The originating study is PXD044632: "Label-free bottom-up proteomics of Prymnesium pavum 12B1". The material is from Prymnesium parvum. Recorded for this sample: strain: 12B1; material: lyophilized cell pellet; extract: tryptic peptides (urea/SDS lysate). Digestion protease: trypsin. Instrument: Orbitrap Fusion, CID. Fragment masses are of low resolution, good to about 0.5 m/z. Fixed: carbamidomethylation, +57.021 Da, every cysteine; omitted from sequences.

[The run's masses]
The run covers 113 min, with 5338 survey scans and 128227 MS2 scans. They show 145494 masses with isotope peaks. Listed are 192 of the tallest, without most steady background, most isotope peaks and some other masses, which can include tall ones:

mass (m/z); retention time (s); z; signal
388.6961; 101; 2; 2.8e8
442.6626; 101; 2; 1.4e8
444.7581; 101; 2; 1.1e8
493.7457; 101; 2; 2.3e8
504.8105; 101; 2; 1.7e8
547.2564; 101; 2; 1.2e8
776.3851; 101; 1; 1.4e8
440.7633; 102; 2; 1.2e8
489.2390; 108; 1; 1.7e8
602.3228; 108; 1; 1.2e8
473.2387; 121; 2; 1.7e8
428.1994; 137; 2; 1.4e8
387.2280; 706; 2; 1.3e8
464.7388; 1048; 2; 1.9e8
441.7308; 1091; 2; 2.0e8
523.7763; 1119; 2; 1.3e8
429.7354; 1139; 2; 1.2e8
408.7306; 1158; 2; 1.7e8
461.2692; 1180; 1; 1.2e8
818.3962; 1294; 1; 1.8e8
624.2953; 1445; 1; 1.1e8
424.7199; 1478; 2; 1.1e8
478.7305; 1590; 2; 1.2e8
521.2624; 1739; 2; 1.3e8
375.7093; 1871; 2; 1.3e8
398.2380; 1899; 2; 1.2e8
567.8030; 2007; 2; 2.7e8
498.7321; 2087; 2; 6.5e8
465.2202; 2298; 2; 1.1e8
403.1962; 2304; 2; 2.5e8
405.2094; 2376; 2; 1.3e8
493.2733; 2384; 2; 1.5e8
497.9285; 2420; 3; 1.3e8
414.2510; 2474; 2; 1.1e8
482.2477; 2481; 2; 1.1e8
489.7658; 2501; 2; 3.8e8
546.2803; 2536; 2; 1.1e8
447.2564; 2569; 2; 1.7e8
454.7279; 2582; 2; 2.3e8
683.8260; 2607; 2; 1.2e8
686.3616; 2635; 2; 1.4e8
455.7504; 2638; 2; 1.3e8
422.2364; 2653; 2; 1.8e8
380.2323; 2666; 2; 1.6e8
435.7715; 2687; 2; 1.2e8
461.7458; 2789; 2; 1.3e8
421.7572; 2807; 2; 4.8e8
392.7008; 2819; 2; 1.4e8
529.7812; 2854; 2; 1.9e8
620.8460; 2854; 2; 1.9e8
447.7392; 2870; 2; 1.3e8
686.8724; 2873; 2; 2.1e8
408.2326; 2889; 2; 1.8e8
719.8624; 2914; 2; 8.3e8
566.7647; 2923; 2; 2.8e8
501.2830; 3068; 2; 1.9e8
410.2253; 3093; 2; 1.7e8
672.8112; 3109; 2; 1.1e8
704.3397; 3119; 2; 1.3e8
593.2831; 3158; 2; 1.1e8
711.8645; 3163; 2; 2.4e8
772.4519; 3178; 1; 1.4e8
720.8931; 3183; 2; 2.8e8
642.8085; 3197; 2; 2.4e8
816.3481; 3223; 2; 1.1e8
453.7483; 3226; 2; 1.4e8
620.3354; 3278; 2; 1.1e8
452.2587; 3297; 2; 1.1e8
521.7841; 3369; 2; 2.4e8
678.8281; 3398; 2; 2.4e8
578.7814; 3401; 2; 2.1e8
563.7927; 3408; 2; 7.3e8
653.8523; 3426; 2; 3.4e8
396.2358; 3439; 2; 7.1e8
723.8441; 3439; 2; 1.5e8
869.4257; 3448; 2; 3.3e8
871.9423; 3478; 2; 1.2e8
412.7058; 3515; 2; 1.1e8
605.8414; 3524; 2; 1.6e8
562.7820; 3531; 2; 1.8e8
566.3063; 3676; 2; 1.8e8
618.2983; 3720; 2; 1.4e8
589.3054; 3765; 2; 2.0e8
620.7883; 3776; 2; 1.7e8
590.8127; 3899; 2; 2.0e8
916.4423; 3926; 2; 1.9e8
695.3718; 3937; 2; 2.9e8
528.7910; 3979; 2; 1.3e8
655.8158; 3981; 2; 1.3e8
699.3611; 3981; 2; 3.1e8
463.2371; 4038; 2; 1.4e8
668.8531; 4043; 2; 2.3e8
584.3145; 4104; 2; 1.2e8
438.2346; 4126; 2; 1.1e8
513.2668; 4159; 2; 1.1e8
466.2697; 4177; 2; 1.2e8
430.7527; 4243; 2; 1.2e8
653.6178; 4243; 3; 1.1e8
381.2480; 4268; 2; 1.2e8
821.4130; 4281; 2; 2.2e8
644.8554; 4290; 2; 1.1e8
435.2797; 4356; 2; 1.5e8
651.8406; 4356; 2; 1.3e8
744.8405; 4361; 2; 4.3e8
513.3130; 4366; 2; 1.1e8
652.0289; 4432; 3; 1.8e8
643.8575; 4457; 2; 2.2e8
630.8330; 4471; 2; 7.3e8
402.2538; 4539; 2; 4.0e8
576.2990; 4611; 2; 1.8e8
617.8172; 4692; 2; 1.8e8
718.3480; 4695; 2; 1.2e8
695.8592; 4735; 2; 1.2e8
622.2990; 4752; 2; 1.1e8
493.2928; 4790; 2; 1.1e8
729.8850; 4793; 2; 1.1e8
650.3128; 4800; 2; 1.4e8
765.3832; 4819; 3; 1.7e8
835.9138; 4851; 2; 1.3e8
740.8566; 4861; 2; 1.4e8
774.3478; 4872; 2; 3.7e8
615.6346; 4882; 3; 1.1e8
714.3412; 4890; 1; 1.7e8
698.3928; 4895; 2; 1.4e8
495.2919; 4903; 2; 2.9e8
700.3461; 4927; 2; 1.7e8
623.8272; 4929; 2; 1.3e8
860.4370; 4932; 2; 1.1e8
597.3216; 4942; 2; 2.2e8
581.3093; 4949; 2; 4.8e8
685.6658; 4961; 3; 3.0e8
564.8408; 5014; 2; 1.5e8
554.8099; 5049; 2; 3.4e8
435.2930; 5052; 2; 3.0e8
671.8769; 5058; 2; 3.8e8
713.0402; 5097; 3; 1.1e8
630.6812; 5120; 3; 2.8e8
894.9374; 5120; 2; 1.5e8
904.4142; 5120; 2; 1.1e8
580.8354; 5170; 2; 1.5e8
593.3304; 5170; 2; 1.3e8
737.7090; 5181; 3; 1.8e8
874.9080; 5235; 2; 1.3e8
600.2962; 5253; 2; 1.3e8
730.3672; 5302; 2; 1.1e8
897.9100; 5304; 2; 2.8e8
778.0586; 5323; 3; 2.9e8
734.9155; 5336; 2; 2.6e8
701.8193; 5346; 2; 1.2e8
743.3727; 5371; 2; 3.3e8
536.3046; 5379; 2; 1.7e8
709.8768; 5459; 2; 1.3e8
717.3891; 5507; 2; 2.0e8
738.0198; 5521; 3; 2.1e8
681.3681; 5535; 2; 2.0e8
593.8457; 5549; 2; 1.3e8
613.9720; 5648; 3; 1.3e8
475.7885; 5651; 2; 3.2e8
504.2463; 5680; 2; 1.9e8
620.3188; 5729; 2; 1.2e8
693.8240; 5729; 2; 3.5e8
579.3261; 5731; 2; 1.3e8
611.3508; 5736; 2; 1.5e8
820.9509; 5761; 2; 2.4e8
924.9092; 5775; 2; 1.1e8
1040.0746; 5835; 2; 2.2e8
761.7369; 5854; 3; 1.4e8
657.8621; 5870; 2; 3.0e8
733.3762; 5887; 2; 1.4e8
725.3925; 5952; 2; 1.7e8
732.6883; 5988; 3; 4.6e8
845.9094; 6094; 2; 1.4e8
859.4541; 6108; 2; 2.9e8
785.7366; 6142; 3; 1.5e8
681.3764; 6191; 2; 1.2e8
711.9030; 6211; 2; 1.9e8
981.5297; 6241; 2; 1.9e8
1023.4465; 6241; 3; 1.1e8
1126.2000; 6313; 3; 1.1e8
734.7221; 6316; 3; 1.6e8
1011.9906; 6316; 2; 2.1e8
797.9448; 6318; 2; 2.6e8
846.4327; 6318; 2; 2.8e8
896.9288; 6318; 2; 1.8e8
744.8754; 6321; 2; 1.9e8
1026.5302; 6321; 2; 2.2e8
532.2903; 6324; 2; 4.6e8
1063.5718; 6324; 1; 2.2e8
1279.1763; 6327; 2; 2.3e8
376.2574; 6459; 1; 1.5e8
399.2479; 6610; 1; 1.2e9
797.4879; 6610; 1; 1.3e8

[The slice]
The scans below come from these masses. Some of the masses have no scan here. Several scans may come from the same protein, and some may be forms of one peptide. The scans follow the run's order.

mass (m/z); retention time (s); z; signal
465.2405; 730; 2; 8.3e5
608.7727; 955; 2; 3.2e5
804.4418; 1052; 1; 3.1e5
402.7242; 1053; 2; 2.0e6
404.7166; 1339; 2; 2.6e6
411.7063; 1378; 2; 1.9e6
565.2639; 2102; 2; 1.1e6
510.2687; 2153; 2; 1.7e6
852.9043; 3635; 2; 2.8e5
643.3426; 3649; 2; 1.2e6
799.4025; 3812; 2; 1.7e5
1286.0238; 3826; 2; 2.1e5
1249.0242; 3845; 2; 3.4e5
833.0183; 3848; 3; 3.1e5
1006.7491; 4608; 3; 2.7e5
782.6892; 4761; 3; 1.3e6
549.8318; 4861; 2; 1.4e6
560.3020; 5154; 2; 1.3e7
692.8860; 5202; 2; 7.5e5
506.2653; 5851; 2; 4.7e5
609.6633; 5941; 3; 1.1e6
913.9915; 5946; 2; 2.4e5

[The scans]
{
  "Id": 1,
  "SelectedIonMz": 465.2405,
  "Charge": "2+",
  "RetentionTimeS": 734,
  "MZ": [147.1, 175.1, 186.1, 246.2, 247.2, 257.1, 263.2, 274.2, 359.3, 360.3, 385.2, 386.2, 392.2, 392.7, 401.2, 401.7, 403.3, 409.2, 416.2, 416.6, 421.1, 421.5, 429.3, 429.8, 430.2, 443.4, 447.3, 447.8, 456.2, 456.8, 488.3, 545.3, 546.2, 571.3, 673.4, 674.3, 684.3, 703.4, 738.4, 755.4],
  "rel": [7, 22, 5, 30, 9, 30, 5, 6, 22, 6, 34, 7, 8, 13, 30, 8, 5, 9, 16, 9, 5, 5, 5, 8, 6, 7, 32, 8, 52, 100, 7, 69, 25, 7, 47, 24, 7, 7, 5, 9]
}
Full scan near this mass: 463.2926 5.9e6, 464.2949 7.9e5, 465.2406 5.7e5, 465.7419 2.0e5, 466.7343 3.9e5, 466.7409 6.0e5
Peak assignments:
  175.1 y1
  246.2 y2
  257.1 b3
  359.3 y3
  360.3 y3 13C
  385.2 b4
  386.2 b4 13C
  401.2 y7++
  429.8 y8++
  456.2 parent-H2O++
  488.3 y4
  545.3 y5
  546.2 y5 13C
  571.3 b6
  673.4 y6
  674.3 y6 13C
  684.3 b7
  738.4 b8-NH3
  755.4 b8
Candidate: AGQQGELAR, very high, 99%
From: cGMP-dependent protein kinase (AB1Y20_001277, A0AB34K777)

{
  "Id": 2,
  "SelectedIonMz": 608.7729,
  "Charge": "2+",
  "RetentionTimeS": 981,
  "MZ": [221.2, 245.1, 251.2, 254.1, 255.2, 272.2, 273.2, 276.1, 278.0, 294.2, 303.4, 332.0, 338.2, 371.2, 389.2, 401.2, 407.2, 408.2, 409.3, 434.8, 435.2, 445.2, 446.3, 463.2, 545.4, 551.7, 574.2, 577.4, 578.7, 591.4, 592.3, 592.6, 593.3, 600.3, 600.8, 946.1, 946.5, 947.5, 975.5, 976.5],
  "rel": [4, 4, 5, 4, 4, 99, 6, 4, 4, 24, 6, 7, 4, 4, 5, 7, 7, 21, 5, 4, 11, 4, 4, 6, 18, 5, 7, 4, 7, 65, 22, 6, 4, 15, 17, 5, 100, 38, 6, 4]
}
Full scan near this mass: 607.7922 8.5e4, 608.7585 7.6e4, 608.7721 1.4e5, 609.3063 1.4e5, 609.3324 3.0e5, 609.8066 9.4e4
Peak assignments: none made
Candidate: unassigned

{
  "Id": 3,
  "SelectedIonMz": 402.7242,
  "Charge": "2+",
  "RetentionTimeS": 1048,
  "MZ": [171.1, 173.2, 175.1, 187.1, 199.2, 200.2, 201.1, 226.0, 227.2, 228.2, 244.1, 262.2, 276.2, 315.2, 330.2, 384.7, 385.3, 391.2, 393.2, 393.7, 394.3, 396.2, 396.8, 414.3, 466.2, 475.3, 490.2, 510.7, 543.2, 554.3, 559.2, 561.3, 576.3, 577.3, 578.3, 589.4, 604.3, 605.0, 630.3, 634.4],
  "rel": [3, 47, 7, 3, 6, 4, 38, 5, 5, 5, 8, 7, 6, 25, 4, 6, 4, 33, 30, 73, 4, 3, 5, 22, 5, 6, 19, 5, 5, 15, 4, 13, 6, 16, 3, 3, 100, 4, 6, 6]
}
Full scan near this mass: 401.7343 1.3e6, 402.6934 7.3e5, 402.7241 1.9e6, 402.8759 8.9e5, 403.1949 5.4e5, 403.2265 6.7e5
Peak assignments:
  175.1 y1
  315.2 b3
  393.2 y3
  393.7 parent-H2O++
  490.2 y4
  577.3 y5
  578.3 y5 13C
Candidate: RASPFAR, very high, 99%
From: Uncharacterized protein (AB1Y20_017583, A0AB34JKM6)

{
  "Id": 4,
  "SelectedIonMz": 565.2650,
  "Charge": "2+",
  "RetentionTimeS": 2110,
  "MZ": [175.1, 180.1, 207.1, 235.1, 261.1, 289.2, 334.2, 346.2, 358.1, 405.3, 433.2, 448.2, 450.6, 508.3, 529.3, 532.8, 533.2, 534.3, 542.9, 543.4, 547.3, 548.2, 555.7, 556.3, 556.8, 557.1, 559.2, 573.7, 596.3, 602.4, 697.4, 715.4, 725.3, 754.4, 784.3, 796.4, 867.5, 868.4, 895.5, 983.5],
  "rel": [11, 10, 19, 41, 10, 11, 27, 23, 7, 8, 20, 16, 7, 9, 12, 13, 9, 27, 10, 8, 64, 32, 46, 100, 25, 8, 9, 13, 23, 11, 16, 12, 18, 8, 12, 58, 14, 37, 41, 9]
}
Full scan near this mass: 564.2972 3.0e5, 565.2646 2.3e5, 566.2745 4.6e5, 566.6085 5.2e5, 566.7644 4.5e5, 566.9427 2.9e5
Peak assignments:
  175.1 y1
  207.1 a2
  235.1 b2
  289.2 y2
  334.2 b3
  346.2 y3
  405.3 b4
  433.2 y4
  448.2 y8++
  534.3 b5
  556.3 parent-H2O++
  596.3 y5
  697.4 b6
  725.3 y6
  784.3 b7
  796.4 y7
  895.5 y8
Candidate: AYVAEYSGNR, very high, 99%
From: Hint domain-containing protein (AB1Y20_015272, A0AB34JXX7)

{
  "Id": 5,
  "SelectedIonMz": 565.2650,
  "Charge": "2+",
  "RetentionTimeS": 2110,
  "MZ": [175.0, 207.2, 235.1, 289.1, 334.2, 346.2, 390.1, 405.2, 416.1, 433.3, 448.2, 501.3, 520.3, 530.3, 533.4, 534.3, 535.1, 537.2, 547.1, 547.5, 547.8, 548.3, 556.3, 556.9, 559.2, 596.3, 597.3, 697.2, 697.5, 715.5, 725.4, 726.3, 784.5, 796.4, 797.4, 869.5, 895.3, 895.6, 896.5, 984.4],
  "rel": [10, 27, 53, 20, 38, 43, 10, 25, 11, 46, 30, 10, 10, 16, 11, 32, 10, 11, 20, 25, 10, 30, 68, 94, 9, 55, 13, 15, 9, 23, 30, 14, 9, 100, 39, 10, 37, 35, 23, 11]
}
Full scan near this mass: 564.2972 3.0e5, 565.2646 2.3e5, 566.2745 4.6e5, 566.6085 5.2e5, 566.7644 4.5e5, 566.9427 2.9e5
Same precursor as scan 4 and at about the same time. Recurring here: scan 4's y2, y3, y4, y5, y6, y7, y8 and y8++.
Peak assignments:
  207.2 a2
  235.1 b2
  289.1 y2
  334.2 b3
  346.2 y3
  405.2 b4
  416.1 y4-NH3
  433.3 y4
  448.2 y8++
  534.3 b5
  556.3 parent-H2O++
  596.3 y5
  597.3 y5 13C
  697.5 b6
  725.4 y6
  726.3 y6 13C
  784.5 b7
  796.4 y7
  797.4 y7 13C
  895.3 y8
Candidate: AYVAEYSGNR, very high, 99%
From: Hint domain-containing protein (AB1Y20_015272, A0AB34JXX7)

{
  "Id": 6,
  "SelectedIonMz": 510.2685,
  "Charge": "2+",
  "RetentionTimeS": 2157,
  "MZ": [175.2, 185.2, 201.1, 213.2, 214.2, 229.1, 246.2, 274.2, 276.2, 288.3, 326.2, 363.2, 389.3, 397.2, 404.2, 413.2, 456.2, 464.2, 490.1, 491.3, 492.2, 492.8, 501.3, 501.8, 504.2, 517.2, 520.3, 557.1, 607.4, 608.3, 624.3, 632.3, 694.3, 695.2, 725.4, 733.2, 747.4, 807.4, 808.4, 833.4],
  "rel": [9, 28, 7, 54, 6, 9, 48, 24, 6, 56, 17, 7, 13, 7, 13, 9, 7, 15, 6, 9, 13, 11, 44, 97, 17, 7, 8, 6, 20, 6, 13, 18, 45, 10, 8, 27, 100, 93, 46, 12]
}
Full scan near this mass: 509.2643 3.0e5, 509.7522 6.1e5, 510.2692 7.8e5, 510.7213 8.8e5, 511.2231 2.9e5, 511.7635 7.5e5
Peak assignments:
  175.2 y1
  185.2 a2
  213.2 b2
  276.2 y2
  326.2 b3
  404.2 y7++
  413.2 b4
  501.3 parent-H2O++
  520.3 y4
  607.4 y5
  608.3 y5 13C
  694.3 y6
  695.2 y6 13C
  807.4 y7
  808.4 y7 13C
Candidate: VLLSSDETR, very high, 99%
From: Hint domain-containing protein (AB1Y20_015272, A0AB34JXX7)

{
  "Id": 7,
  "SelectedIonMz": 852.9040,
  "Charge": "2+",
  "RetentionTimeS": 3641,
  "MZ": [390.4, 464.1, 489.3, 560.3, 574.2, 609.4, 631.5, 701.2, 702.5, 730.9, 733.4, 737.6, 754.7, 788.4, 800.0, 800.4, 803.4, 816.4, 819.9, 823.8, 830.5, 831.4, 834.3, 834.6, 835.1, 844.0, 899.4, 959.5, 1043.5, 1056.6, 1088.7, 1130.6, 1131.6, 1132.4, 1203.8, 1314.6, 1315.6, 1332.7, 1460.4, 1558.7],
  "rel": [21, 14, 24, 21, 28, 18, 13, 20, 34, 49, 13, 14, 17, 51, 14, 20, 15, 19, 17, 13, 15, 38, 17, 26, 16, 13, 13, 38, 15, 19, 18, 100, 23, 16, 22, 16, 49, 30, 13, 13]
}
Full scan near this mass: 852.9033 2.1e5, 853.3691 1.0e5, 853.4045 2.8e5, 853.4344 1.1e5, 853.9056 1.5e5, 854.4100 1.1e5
Peak assignments:
  390.4 y4
  489.3 y5
  560.3 y6
  631.5 y7
  702.5 y8
  730.9 y14++
  831.4 y9
  844.0 parent-H2O++
  959.5 y10
  1056.6 b9-H2O
  1088.7 y11
  1203.8 y12
  1314.6 y13-H2O
  1315.6 b12
  1332.7 y13
  1558.7 b15
Candidate: MIQEDEQEAAAVTAAK, very high, 99%
From: Nucleolar protein 16 (AB1Y20_008621, A0AB34IV17)

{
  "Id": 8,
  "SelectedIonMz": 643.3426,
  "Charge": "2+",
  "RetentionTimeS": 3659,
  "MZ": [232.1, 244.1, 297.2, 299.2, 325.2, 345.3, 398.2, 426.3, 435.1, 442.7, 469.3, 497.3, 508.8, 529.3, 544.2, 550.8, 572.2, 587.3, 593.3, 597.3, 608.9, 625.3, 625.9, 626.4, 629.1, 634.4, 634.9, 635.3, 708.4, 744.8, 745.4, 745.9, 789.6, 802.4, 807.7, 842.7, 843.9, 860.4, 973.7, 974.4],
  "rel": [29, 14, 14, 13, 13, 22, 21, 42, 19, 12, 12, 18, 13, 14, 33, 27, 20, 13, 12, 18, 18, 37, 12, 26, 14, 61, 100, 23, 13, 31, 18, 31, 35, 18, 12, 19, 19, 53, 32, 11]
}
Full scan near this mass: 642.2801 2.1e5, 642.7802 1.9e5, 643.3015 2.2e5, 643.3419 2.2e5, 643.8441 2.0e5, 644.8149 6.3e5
Peak assignments:
  232.1 y2
  345.3 y3
  398.2 a5
  426.3 b5
  497.3 b6
  544.2 y10++
  587.3 y5
  634.4 parent-H2O++
  789.6 y7
  860.4 y8
  973.7 y9
Candidate: AAGLLADSNQIGR, very high, 99%
From: Nucleolar protein 16 (AB1Y20_008621, A0AB34IV17)

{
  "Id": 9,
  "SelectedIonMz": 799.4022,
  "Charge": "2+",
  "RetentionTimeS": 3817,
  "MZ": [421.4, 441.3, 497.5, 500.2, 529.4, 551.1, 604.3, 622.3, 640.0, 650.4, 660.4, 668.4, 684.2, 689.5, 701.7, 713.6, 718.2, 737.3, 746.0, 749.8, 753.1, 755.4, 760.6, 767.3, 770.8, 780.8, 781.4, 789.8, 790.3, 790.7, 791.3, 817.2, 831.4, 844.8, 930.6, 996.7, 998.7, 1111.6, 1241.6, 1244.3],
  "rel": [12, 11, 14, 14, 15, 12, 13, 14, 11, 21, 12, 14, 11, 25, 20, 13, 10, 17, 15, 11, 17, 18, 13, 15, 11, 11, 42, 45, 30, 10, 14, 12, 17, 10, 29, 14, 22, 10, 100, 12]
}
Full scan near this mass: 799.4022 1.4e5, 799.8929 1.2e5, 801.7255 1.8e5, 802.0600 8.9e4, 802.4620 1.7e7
Peak assignments:
  650.4 b6-H2O
  668.4 b6
  689.5 y7
  760.6 y8
  767.3 b7
  790.3 parent-H2O++
  831.4 y9
  930.6 y10
  1241.6 y13
Candidate: EVQPDVVAAAASSEPK, high, 90%
From: Amine oxidase (AB1Y20_023530, A0AB34JEI6)

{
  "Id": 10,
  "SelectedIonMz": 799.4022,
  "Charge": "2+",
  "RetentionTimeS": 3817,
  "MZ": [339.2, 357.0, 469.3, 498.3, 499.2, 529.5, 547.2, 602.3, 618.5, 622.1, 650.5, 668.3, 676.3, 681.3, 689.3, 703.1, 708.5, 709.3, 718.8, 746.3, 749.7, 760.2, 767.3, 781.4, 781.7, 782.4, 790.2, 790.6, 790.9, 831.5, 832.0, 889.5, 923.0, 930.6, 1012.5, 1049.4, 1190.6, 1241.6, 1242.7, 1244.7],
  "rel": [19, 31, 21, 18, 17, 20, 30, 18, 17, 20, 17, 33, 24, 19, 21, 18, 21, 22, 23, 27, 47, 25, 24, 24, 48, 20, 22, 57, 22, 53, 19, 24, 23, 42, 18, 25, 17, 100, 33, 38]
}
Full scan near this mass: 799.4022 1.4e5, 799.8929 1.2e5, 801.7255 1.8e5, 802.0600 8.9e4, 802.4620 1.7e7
The same precursor as scan 9 and at about the same time. Recurring here: scan 9's b6, b7, y7, y8, y9, y10 and y13.
Peak assignments:
  339.2 b3-H2O
  357.0 b3
  547.2 y5
  618.5 y6
  668.3 b6
  689.3 y7
  760.2 y8
  767.3 b7
  790.6 parent-H2O++
  831.5 y9
  930.6 y10
  1012.5 y11-NH3
  1241.6 y13
  1242.7 y13 13C
Candidate: EVQPDVVAAAASSEPK, high, 90%
From: Amine oxidase (AB1Y20_023530, A0AB34JEI6)

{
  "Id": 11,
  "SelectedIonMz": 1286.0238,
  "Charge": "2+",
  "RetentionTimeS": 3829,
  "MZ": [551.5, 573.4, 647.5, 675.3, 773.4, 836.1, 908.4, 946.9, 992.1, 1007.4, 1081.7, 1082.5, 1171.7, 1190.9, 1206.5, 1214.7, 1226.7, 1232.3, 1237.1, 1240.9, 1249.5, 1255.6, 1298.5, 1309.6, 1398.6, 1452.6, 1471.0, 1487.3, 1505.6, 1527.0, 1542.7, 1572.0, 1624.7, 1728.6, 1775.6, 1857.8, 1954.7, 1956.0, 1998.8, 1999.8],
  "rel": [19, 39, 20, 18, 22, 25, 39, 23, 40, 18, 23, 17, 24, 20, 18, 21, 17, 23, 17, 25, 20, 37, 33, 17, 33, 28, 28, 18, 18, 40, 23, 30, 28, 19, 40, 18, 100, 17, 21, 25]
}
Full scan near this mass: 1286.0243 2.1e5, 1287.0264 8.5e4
Peak assignments:
  573.4 y5
  908.4 y8
  1226.7 y11
  1398.6 y13
  1452.6 y14-NH3
  1505.6 b14
  1728.6 y16
  1857.8 y17
  1954.7 y18
  1998.8 b19
  1999.8 b19 13C
Candidate: AACDAQPECVAGDCSATAYPSDVR, high, 90%
From: Apple domain-containing protein (AB1Y20_005674, A0AB34J4W4)

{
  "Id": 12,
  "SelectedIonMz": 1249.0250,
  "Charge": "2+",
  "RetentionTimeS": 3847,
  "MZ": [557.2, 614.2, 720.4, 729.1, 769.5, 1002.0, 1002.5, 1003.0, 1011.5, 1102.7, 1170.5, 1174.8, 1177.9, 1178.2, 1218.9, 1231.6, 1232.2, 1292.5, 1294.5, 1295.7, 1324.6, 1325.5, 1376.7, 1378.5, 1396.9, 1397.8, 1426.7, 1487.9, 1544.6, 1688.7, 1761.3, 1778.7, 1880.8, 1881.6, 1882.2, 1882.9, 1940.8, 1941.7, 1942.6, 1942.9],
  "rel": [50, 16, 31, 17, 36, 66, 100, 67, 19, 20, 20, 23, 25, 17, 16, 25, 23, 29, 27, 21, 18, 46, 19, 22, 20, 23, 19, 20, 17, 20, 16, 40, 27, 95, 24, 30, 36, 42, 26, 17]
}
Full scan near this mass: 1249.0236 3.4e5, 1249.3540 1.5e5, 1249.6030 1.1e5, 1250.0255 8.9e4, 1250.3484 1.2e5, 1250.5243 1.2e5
Peak assignments:
  557.2 y5
  720.4 y6
  1102.7 b10
  1177.9 y22++
  1324.6 y13
  1378.5 y14-NH3
  1688.7 b17-H2O
  1880.8 y18
  1940.8 b19
  1941.7 b19 13C
Candidate: AACDAQPECVAGGCSATAYPADVR, high, 90%
From: Apple domain-containing protein (AB1Y20_005674, A0AB34J4W4)

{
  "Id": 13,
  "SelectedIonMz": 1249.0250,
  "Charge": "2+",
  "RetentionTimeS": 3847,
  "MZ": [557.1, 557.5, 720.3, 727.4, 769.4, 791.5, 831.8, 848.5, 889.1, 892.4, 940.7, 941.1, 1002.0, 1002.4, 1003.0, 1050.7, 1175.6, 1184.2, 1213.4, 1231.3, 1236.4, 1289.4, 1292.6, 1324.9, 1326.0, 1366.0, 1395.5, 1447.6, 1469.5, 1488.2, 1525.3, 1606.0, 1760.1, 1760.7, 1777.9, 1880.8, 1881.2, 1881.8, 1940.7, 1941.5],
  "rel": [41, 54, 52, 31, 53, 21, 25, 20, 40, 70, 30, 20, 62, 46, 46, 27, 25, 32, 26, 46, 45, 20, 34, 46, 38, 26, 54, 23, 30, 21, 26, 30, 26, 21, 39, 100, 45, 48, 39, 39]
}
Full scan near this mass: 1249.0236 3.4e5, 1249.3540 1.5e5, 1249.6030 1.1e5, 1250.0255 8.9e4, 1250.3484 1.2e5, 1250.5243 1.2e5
The same precursor as scan 12 and at about the same time. The peaks in common include scan 12's b19, y5, y6, y13 and y18.
Peak assignments:
  557.5 y5
  720.3 y6
  791.5 y7
  892.4 y8
  940.7 y18++
  1050.7 y10
  1213.4 b12-NH3 or y23++
  1324.9 y13
  1326.0 y13 13C
  1395.5 y14
  1447.6 b14
  1760.7 b18-NH3
  1777.9 b18
  1880.8 y18
  1940.7 b19
Candidate: AACDAQPECVAGGCSATAYPADVR, high, 90%
From: Apple domain-containing protein (AB1Y20_005674, A0AB34J4W4)

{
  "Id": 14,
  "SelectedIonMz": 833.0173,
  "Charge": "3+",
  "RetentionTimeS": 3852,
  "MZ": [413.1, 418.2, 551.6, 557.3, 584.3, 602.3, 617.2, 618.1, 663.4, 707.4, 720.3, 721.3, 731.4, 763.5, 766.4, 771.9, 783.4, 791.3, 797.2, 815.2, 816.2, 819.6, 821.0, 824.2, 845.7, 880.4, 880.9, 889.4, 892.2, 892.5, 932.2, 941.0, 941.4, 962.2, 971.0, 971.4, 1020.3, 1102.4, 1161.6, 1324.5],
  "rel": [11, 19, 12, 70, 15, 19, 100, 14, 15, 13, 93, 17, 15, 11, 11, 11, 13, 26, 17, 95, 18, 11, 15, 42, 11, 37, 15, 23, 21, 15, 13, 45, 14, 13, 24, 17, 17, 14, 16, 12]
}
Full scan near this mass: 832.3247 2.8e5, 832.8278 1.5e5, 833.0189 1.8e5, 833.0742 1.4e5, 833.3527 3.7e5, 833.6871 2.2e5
Same neutral mass as scan 12, at another charge and at about the same time. Shared peaks include scan 12's b10, y5, y6 and y13.
Peak assignments:
  418.2 b4
  557.3 y5
  617.2 b6
  618.1 b6 13C
  720.3 y6
  721.3 y6 13C
  791.3 y7
  880.4 b18-H2O++
  889.4 b18++
  892.5 y17++ or y8
  941.0 y18++
  971.0 b19++
  1102.4 b10
  1324.5 y13
Candidate: AACDAQPECVAGGCSATAYPADVR, high, 90%
From: Apple domain-containing protein (AB1Y20_005674, A0AB34J4W4)

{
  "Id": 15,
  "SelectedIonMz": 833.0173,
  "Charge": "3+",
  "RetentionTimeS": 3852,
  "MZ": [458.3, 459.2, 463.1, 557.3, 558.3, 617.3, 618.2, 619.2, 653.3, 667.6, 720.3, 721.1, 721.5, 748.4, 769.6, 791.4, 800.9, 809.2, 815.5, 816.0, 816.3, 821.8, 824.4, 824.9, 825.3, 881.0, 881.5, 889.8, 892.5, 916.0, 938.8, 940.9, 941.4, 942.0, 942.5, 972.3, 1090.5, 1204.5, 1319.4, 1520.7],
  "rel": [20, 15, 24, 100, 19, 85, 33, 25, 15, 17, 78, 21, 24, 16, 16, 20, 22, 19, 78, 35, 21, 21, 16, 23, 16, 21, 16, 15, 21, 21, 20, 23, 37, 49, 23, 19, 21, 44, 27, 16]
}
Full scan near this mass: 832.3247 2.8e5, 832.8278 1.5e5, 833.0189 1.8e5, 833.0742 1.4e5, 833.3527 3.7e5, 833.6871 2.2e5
The same precursor as scan 14 and at about the same time. Recurring here: scan 14's b6, b18++, y5, y6, y7 and y18++.
Peak assignments:
  557.3 y5
  558.3 y5 13C
  617.3 b6
  618.2 b6 13C
  720.3 y6
  791.4 y7
  889.8 b18++
  892.5 y8
  940.9 y18++
Candidate: AACDAQPECVAGGCSATAYPADVR, low, 60%; anything else, low, 40%
From: Apple domain-containing protein (AB1Y20_005674, A0AB34J4W4), if the peptide is right

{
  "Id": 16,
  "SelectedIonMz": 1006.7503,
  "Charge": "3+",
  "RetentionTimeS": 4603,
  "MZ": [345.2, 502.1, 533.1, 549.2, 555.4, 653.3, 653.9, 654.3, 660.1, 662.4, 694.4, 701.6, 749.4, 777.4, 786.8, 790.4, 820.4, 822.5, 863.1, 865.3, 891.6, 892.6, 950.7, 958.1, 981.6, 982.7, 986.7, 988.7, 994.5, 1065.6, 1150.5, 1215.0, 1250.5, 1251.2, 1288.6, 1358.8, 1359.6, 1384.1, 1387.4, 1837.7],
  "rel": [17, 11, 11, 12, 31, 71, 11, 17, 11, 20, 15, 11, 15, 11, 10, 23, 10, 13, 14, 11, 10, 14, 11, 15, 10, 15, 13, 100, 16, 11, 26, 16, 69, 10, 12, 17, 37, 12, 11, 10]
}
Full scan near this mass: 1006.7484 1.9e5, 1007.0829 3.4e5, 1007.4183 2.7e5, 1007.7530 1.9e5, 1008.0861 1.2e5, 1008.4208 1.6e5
Peak assignments:
  502.1 b5-NH3
  533.1 y10++
  777.4 y14++
  822.5 y8-NH3
  1065.6 y10
  1150.5 y20++
  1215.0 y21++
  1250.5 y22++
Candidate: GFNSIAEDDEEEEPDEFPEGQAHAAER, low, 60%; anything else, low, 40%
From: cGMP-dependent protein kinase (AB1Y20_001277, A0AB34K777), if the peptide is right

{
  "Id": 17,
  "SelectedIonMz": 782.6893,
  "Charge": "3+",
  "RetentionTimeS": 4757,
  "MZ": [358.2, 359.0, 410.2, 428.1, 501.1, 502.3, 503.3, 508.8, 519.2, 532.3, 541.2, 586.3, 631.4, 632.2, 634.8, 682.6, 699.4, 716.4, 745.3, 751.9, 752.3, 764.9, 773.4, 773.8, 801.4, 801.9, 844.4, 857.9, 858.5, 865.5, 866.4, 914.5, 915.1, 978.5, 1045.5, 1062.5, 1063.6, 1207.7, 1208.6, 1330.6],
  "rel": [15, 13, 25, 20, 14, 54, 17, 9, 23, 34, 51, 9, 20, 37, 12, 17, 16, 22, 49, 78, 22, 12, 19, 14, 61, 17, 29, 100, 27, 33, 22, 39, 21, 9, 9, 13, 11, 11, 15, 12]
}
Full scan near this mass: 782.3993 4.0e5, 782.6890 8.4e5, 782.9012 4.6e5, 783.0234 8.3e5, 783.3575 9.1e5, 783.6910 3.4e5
Peak assignments:
  501.1 b4-H2O
  508.8 y9++
  519.2 b4
  532.3 y5
  632.2 b5
  634.8 y11++
  716.4 y12++
  745.3 b6
  751.9 y13++
  773.4 y7
  801.4 y14++
  844.4 b7
  857.9 y15++
  914.5 y16++
  1045.5 y18++
  1330.6 b11
Candidate: CN[-17.0265]TCILVAYHDDKIQPGACK, high, 90%
From: Profilin (AB1Y20_007993, A0AB34IWH8)

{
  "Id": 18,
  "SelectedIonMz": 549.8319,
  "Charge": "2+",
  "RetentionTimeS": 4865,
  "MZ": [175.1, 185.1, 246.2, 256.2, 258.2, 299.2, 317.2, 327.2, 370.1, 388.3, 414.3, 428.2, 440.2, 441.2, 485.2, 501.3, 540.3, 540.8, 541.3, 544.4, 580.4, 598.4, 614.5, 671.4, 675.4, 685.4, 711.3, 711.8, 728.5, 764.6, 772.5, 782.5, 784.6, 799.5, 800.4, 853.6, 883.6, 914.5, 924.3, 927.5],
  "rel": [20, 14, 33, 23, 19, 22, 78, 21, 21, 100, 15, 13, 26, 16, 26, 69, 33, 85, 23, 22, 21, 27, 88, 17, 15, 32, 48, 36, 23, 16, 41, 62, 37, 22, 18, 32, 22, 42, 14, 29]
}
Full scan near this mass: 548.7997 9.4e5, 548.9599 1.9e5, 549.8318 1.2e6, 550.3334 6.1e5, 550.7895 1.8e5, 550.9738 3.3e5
Peak assignments:
  175.1 y1
  185.1 b2
  246.2 y2
  256.2 b3
  299.2 a4 or y3-H2O
  317.2 y3
  327.2 b4
  388.3 y4
  414.3 b5
  485.2 b6
  501.3 y5
  540.8 parent-H2O++
  580.4 b7-H2O
  598.4 b7
  614.5 y6
  685.4 y7
  711.3 b8
  764.6 b9-H2O
  772.5 y8
  782.5 b9
  853.6 b10
  914.5 y10
Candidate: LAAASALLAAAR, very high, 99%
From: GST N-terminal domain-containing protein (AB1Y20_002711, A0AB34J9U6)

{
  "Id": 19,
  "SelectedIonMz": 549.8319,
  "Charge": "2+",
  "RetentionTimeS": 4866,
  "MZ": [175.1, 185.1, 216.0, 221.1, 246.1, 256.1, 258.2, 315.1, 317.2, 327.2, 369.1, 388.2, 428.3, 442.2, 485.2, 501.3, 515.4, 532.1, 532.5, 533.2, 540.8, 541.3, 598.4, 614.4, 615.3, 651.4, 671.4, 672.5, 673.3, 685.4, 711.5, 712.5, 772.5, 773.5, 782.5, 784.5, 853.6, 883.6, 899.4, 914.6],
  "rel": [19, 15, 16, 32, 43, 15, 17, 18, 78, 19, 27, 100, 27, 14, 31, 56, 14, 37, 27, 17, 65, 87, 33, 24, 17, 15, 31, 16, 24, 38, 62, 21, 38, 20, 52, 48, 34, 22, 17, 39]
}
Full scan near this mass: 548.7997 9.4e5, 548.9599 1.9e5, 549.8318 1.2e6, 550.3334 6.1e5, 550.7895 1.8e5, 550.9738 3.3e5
The same precursor as scan 18 and at about the same time. Shared peaks include scan 18's y2, y3, y4, y5, y6, y7, y8 and y10.
Peak assignments:
  175.1 y1
  185.1 b2
  246.1 y2
  256.1 b3
  317.2 y3
  327.2 b4
  388.2 y4
  485.2 b6
  501.3 y5
  540.8 parent-H2O++
  598.4 b7
  614.4 y6
  685.4 y7
  711.5 b8
  712.5 b8 13C
  772.5 y8
  773.5 y8 13C
  782.5 b9
  853.6 b10
  914.6 y10
Candidate: LAAASALLAAAR, very high, 99%
From: GST N-terminal domain-containing protein (AB1Y20_002711, A0AB34J9U6)

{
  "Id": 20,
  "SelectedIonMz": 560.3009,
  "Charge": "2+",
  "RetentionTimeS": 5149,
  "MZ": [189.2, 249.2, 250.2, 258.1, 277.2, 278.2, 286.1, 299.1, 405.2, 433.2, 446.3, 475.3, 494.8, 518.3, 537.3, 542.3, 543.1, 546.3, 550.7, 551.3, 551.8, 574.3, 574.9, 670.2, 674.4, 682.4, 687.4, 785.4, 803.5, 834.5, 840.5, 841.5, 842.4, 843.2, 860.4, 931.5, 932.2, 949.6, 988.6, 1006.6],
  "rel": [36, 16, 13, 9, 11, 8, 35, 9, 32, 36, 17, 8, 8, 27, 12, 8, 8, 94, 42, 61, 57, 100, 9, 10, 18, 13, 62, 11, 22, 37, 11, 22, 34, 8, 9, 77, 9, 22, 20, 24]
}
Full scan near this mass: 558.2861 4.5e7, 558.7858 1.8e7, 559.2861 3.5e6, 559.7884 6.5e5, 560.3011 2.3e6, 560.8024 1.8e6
Peak assignments:
  189.2 y2
  258.1 a3
  286.1 b3
  299.1 y3-H2O
  405.2 a4
  433.2 b4
  446.3 y4
  475.3 y8++
  494.8 b9++ or y9-H2O++
  518.3 a5
  546.3 b5
  551.3 parent-H2O++
  574.3 y5
  674.4 b6
  687.4 y6
  785.4 b7-H2O
  803.5 b7
  834.5 y7
  931.5 b8
  949.6 y8
  1006.6 y9
Candidate: LGDFLKEQGI, very high, 99%
From: Profilin (AB1Y20_007993, A0AB34IWH8)

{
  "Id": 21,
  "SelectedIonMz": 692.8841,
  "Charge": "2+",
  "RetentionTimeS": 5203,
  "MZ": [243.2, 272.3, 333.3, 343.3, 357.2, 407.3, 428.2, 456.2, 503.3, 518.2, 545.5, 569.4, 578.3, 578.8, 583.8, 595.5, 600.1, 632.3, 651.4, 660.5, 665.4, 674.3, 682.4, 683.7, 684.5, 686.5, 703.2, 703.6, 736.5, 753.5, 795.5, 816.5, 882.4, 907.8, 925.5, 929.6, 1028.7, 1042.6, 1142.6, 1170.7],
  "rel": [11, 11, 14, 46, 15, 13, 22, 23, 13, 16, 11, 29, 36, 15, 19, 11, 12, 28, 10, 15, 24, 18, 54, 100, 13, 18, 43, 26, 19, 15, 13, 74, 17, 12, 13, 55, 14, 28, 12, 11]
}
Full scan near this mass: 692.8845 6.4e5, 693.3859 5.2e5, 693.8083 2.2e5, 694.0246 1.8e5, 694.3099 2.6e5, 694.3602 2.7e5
Peak assignments:
  243.2 b2
  343.3 y7-H2O++
  357.2 b3
  428.2 a4
  456.2 b4
  503.3 y5
  569.4 b5
  632.3 y6
  665.4 b6-NH3
  682.4 b6
  683.7 parent-H2O++
  703.2 y7
  736.5 b7-NH3
  753.5 b7
  816.5 y8
  882.4 b8
  929.6 y9
  1028.7 y10
  1142.6 y11
Candidate: LENVLLAEDGALK, very high, 99%
From: cGMP-dependent protein kinase (AB1Y20_001277, A0AB34K777)

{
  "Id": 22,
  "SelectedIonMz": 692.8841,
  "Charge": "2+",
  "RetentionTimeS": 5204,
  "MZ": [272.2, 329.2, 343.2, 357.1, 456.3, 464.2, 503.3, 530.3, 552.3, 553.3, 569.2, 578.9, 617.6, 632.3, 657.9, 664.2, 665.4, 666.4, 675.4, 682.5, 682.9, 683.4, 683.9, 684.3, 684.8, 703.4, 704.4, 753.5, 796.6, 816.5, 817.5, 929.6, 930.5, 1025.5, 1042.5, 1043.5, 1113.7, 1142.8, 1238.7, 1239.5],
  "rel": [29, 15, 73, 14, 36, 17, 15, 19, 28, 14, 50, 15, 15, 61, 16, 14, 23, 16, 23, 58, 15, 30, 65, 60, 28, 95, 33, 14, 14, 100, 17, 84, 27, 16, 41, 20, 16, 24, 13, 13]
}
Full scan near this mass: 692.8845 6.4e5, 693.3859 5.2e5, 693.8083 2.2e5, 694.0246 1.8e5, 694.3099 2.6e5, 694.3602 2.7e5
Same precursor as scan 21 and at about the same time. The peaks in common include scan 21's b6, b7, y5, y6, y7, y8, y9 and y11.
Peak assignments:
  329.2 a3
  357.1 b3
  456.3 b4
  503.3 y5
  552.3 b5-NH3
  553.3 b5-NH3 13C
  569.2 b5
  632.3 y6
  665.4 b6-NH3
  682.5 b6
  683.9 parent-H2O++
  703.4 y7
  704.4 y7 13C
  753.5 b7
  816.5 y8
  817.5 y8 13C
  929.6 y9
  930.5 y9 13C
  1142.8 y11
  1238.7 b12
Candidate: LENVLLAEDGALK, very high, 99%
From: cGMP-dependent protein kinase (AB1Y20_001277, A0AB34K777)

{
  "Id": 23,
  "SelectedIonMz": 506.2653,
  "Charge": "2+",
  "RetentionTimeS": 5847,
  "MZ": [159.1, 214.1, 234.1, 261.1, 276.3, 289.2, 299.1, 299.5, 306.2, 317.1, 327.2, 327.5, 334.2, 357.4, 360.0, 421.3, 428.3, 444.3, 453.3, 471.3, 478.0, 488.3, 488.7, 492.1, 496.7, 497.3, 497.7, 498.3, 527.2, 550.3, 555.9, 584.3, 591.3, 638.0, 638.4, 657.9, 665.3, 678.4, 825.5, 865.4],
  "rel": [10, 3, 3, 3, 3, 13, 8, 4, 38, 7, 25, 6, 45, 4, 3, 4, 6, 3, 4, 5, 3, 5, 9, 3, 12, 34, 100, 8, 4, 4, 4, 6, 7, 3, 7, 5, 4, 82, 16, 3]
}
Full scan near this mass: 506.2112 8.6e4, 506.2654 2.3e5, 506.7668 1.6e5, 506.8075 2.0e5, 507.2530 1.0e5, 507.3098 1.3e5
Peak assignments: none made
Candidate: unidentified

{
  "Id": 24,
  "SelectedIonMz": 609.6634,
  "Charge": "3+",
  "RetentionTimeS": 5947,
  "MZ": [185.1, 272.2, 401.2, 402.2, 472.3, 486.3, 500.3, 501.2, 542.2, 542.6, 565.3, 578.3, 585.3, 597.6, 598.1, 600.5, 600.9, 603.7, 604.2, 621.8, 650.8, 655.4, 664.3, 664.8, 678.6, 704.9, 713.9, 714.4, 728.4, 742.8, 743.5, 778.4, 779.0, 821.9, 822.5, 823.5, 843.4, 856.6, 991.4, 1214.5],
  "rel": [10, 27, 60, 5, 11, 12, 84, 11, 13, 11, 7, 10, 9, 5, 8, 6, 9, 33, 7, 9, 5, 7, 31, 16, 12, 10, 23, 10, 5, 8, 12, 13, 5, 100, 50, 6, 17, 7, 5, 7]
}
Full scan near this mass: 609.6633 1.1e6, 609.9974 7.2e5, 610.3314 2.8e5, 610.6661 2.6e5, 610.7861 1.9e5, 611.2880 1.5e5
Peak assignments:
  185.1 b2
  272.2 y2 or b3
  401.2 y3
  402.2 y3 13C
  472.3 b5
  486.3 y8++
  500.3 y4
  501.2 y4 13C
  578.3 y10++
  585.3 b6
  603.7 parent-H2O+++
  621.8 y11++
  664.3 b13++
  678.6 y12++
  704.9 b14-H2O++
  713.9 b14++
  728.4 y6
  742.8 y13++
  778.4 y14++ or b15++
  821.9 y15++
  843.4 y7
  856.6 b9
  1214.5 b12
Candidate: ALSAELSALKDDLVEPR, very high, 99%
From: GST N-terminal domain-containing protein (AB1Y20_002711, A0AB34J9U6)

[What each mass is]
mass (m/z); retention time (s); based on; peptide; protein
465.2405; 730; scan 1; AGQQGELAR; cGMP-dependent protein kinase (A0AB34K777)
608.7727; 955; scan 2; unknown; -
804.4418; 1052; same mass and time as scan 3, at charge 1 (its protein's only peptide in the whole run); RASPFAR; Uncharacterized protein (A0AB34JKM6) (rests on one peptide)
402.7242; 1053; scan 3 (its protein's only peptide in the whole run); RASPFAR; Uncharacterized protein (A0AB34JKM6) (rests on one peptide)
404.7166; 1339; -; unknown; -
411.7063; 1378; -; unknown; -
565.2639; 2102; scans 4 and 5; AYVAEYSGNR; Hint domain-containing protein (A0AB34JXX7)
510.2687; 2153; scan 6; VLLSSDETR; Hint domain-containing protein (A0AB34JXX7)
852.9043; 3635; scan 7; MIQEDEQEAAAVTAAK; Nucleolar protein 16 (A0AB34IV17)
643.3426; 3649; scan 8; AAGLLADSNQIGR; Nucleolar protein 16 (A0AB34IV17)
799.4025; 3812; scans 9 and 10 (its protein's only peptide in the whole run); EVQPDVVAAAASSEPK; Amine oxidase (A0AB34JEI6) (rests on one peptide)
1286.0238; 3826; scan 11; AACDAQPECVAGDCSATAYPSDVR; Apple domain-containing protein (A0AB34J4W4)
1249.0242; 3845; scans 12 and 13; AACDAQPECVAGGCSATAYPADVR; Apple domain-containing protein (A0AB34J4W4)
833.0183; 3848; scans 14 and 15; AACDAQPECVAGGCSATAYPADVR; Apple domain-containing protein (A0AB34J4W4)
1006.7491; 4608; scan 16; GFNSIAEDDEEEEPDEFPEGQAHAAER (uncertain); cGMP-dependent protein kinase (A0AB34K777), if the peptide is right
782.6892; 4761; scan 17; CN[-17.0265]TCILVAYHDDKIQPGACK; Profilin (A0AB34IWH8)
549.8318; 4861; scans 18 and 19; LAAASALLAAAR; GST N-terminal domain-containing protein (A0AB34J9U6)
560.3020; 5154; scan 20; LGDFLKEQGI; Profilin (A0AB34IWH8)
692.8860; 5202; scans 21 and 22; LENVLLAEDGALK; cGMP-dependent protein kinase (A0AB34K777)
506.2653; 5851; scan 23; unknown; -
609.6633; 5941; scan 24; ALSAELSALKDDLVEPR; GST N-terminal domain-containing protein (A0AB34J9U6)
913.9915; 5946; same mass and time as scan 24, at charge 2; ALSAELSALKDDLVEPR; GST N-terminal domain-containing protein (A0AB34J9U6)

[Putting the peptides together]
- Scans 1, 21 and 22: 2 peptides of cGMP-dependent protein kinase (AB1Y20_001277, A0AB34K777). These scans cover residues 526-534 and 760-772 of its 943 residues. Scan 16 may belong here too.
- Scans 4, 5 and 6: 2 peptides of Hint domain-containing protein (AB1Y20_015272, A0AB34JXX7). These scans cover residues 37-55 of its 545 residues.
- Scans 7 and 8: 2 peptides of Nucleolar protein 16 (AB1Y20_008621, A0AB34IV17). These scans cover residues 51-63 and 153-168 of its 199 residues.
- Scans 11, 12, 13 and 14: 2 peptides of Apple domain-containing protein (AB1Y20_005674, A0AB34J4W4). These scans cover residues 204-227 and 285-308 of its 339 residues. Scan 15 may belong here too.
- Scans 17 and 20: 2 peptides of Profilin (AB1Y20_007993, A0AB34IWH8). These scans cover residues 93-112 and 118-127 of its 127 residues.
- Scans 18, 19 and 24: 2 peptides of GST N-terminal domain-containing protein (AB1Y20_002711, A0AB34J9U6). These scans cover residues 7-18 and 136-152 of its 260 residues.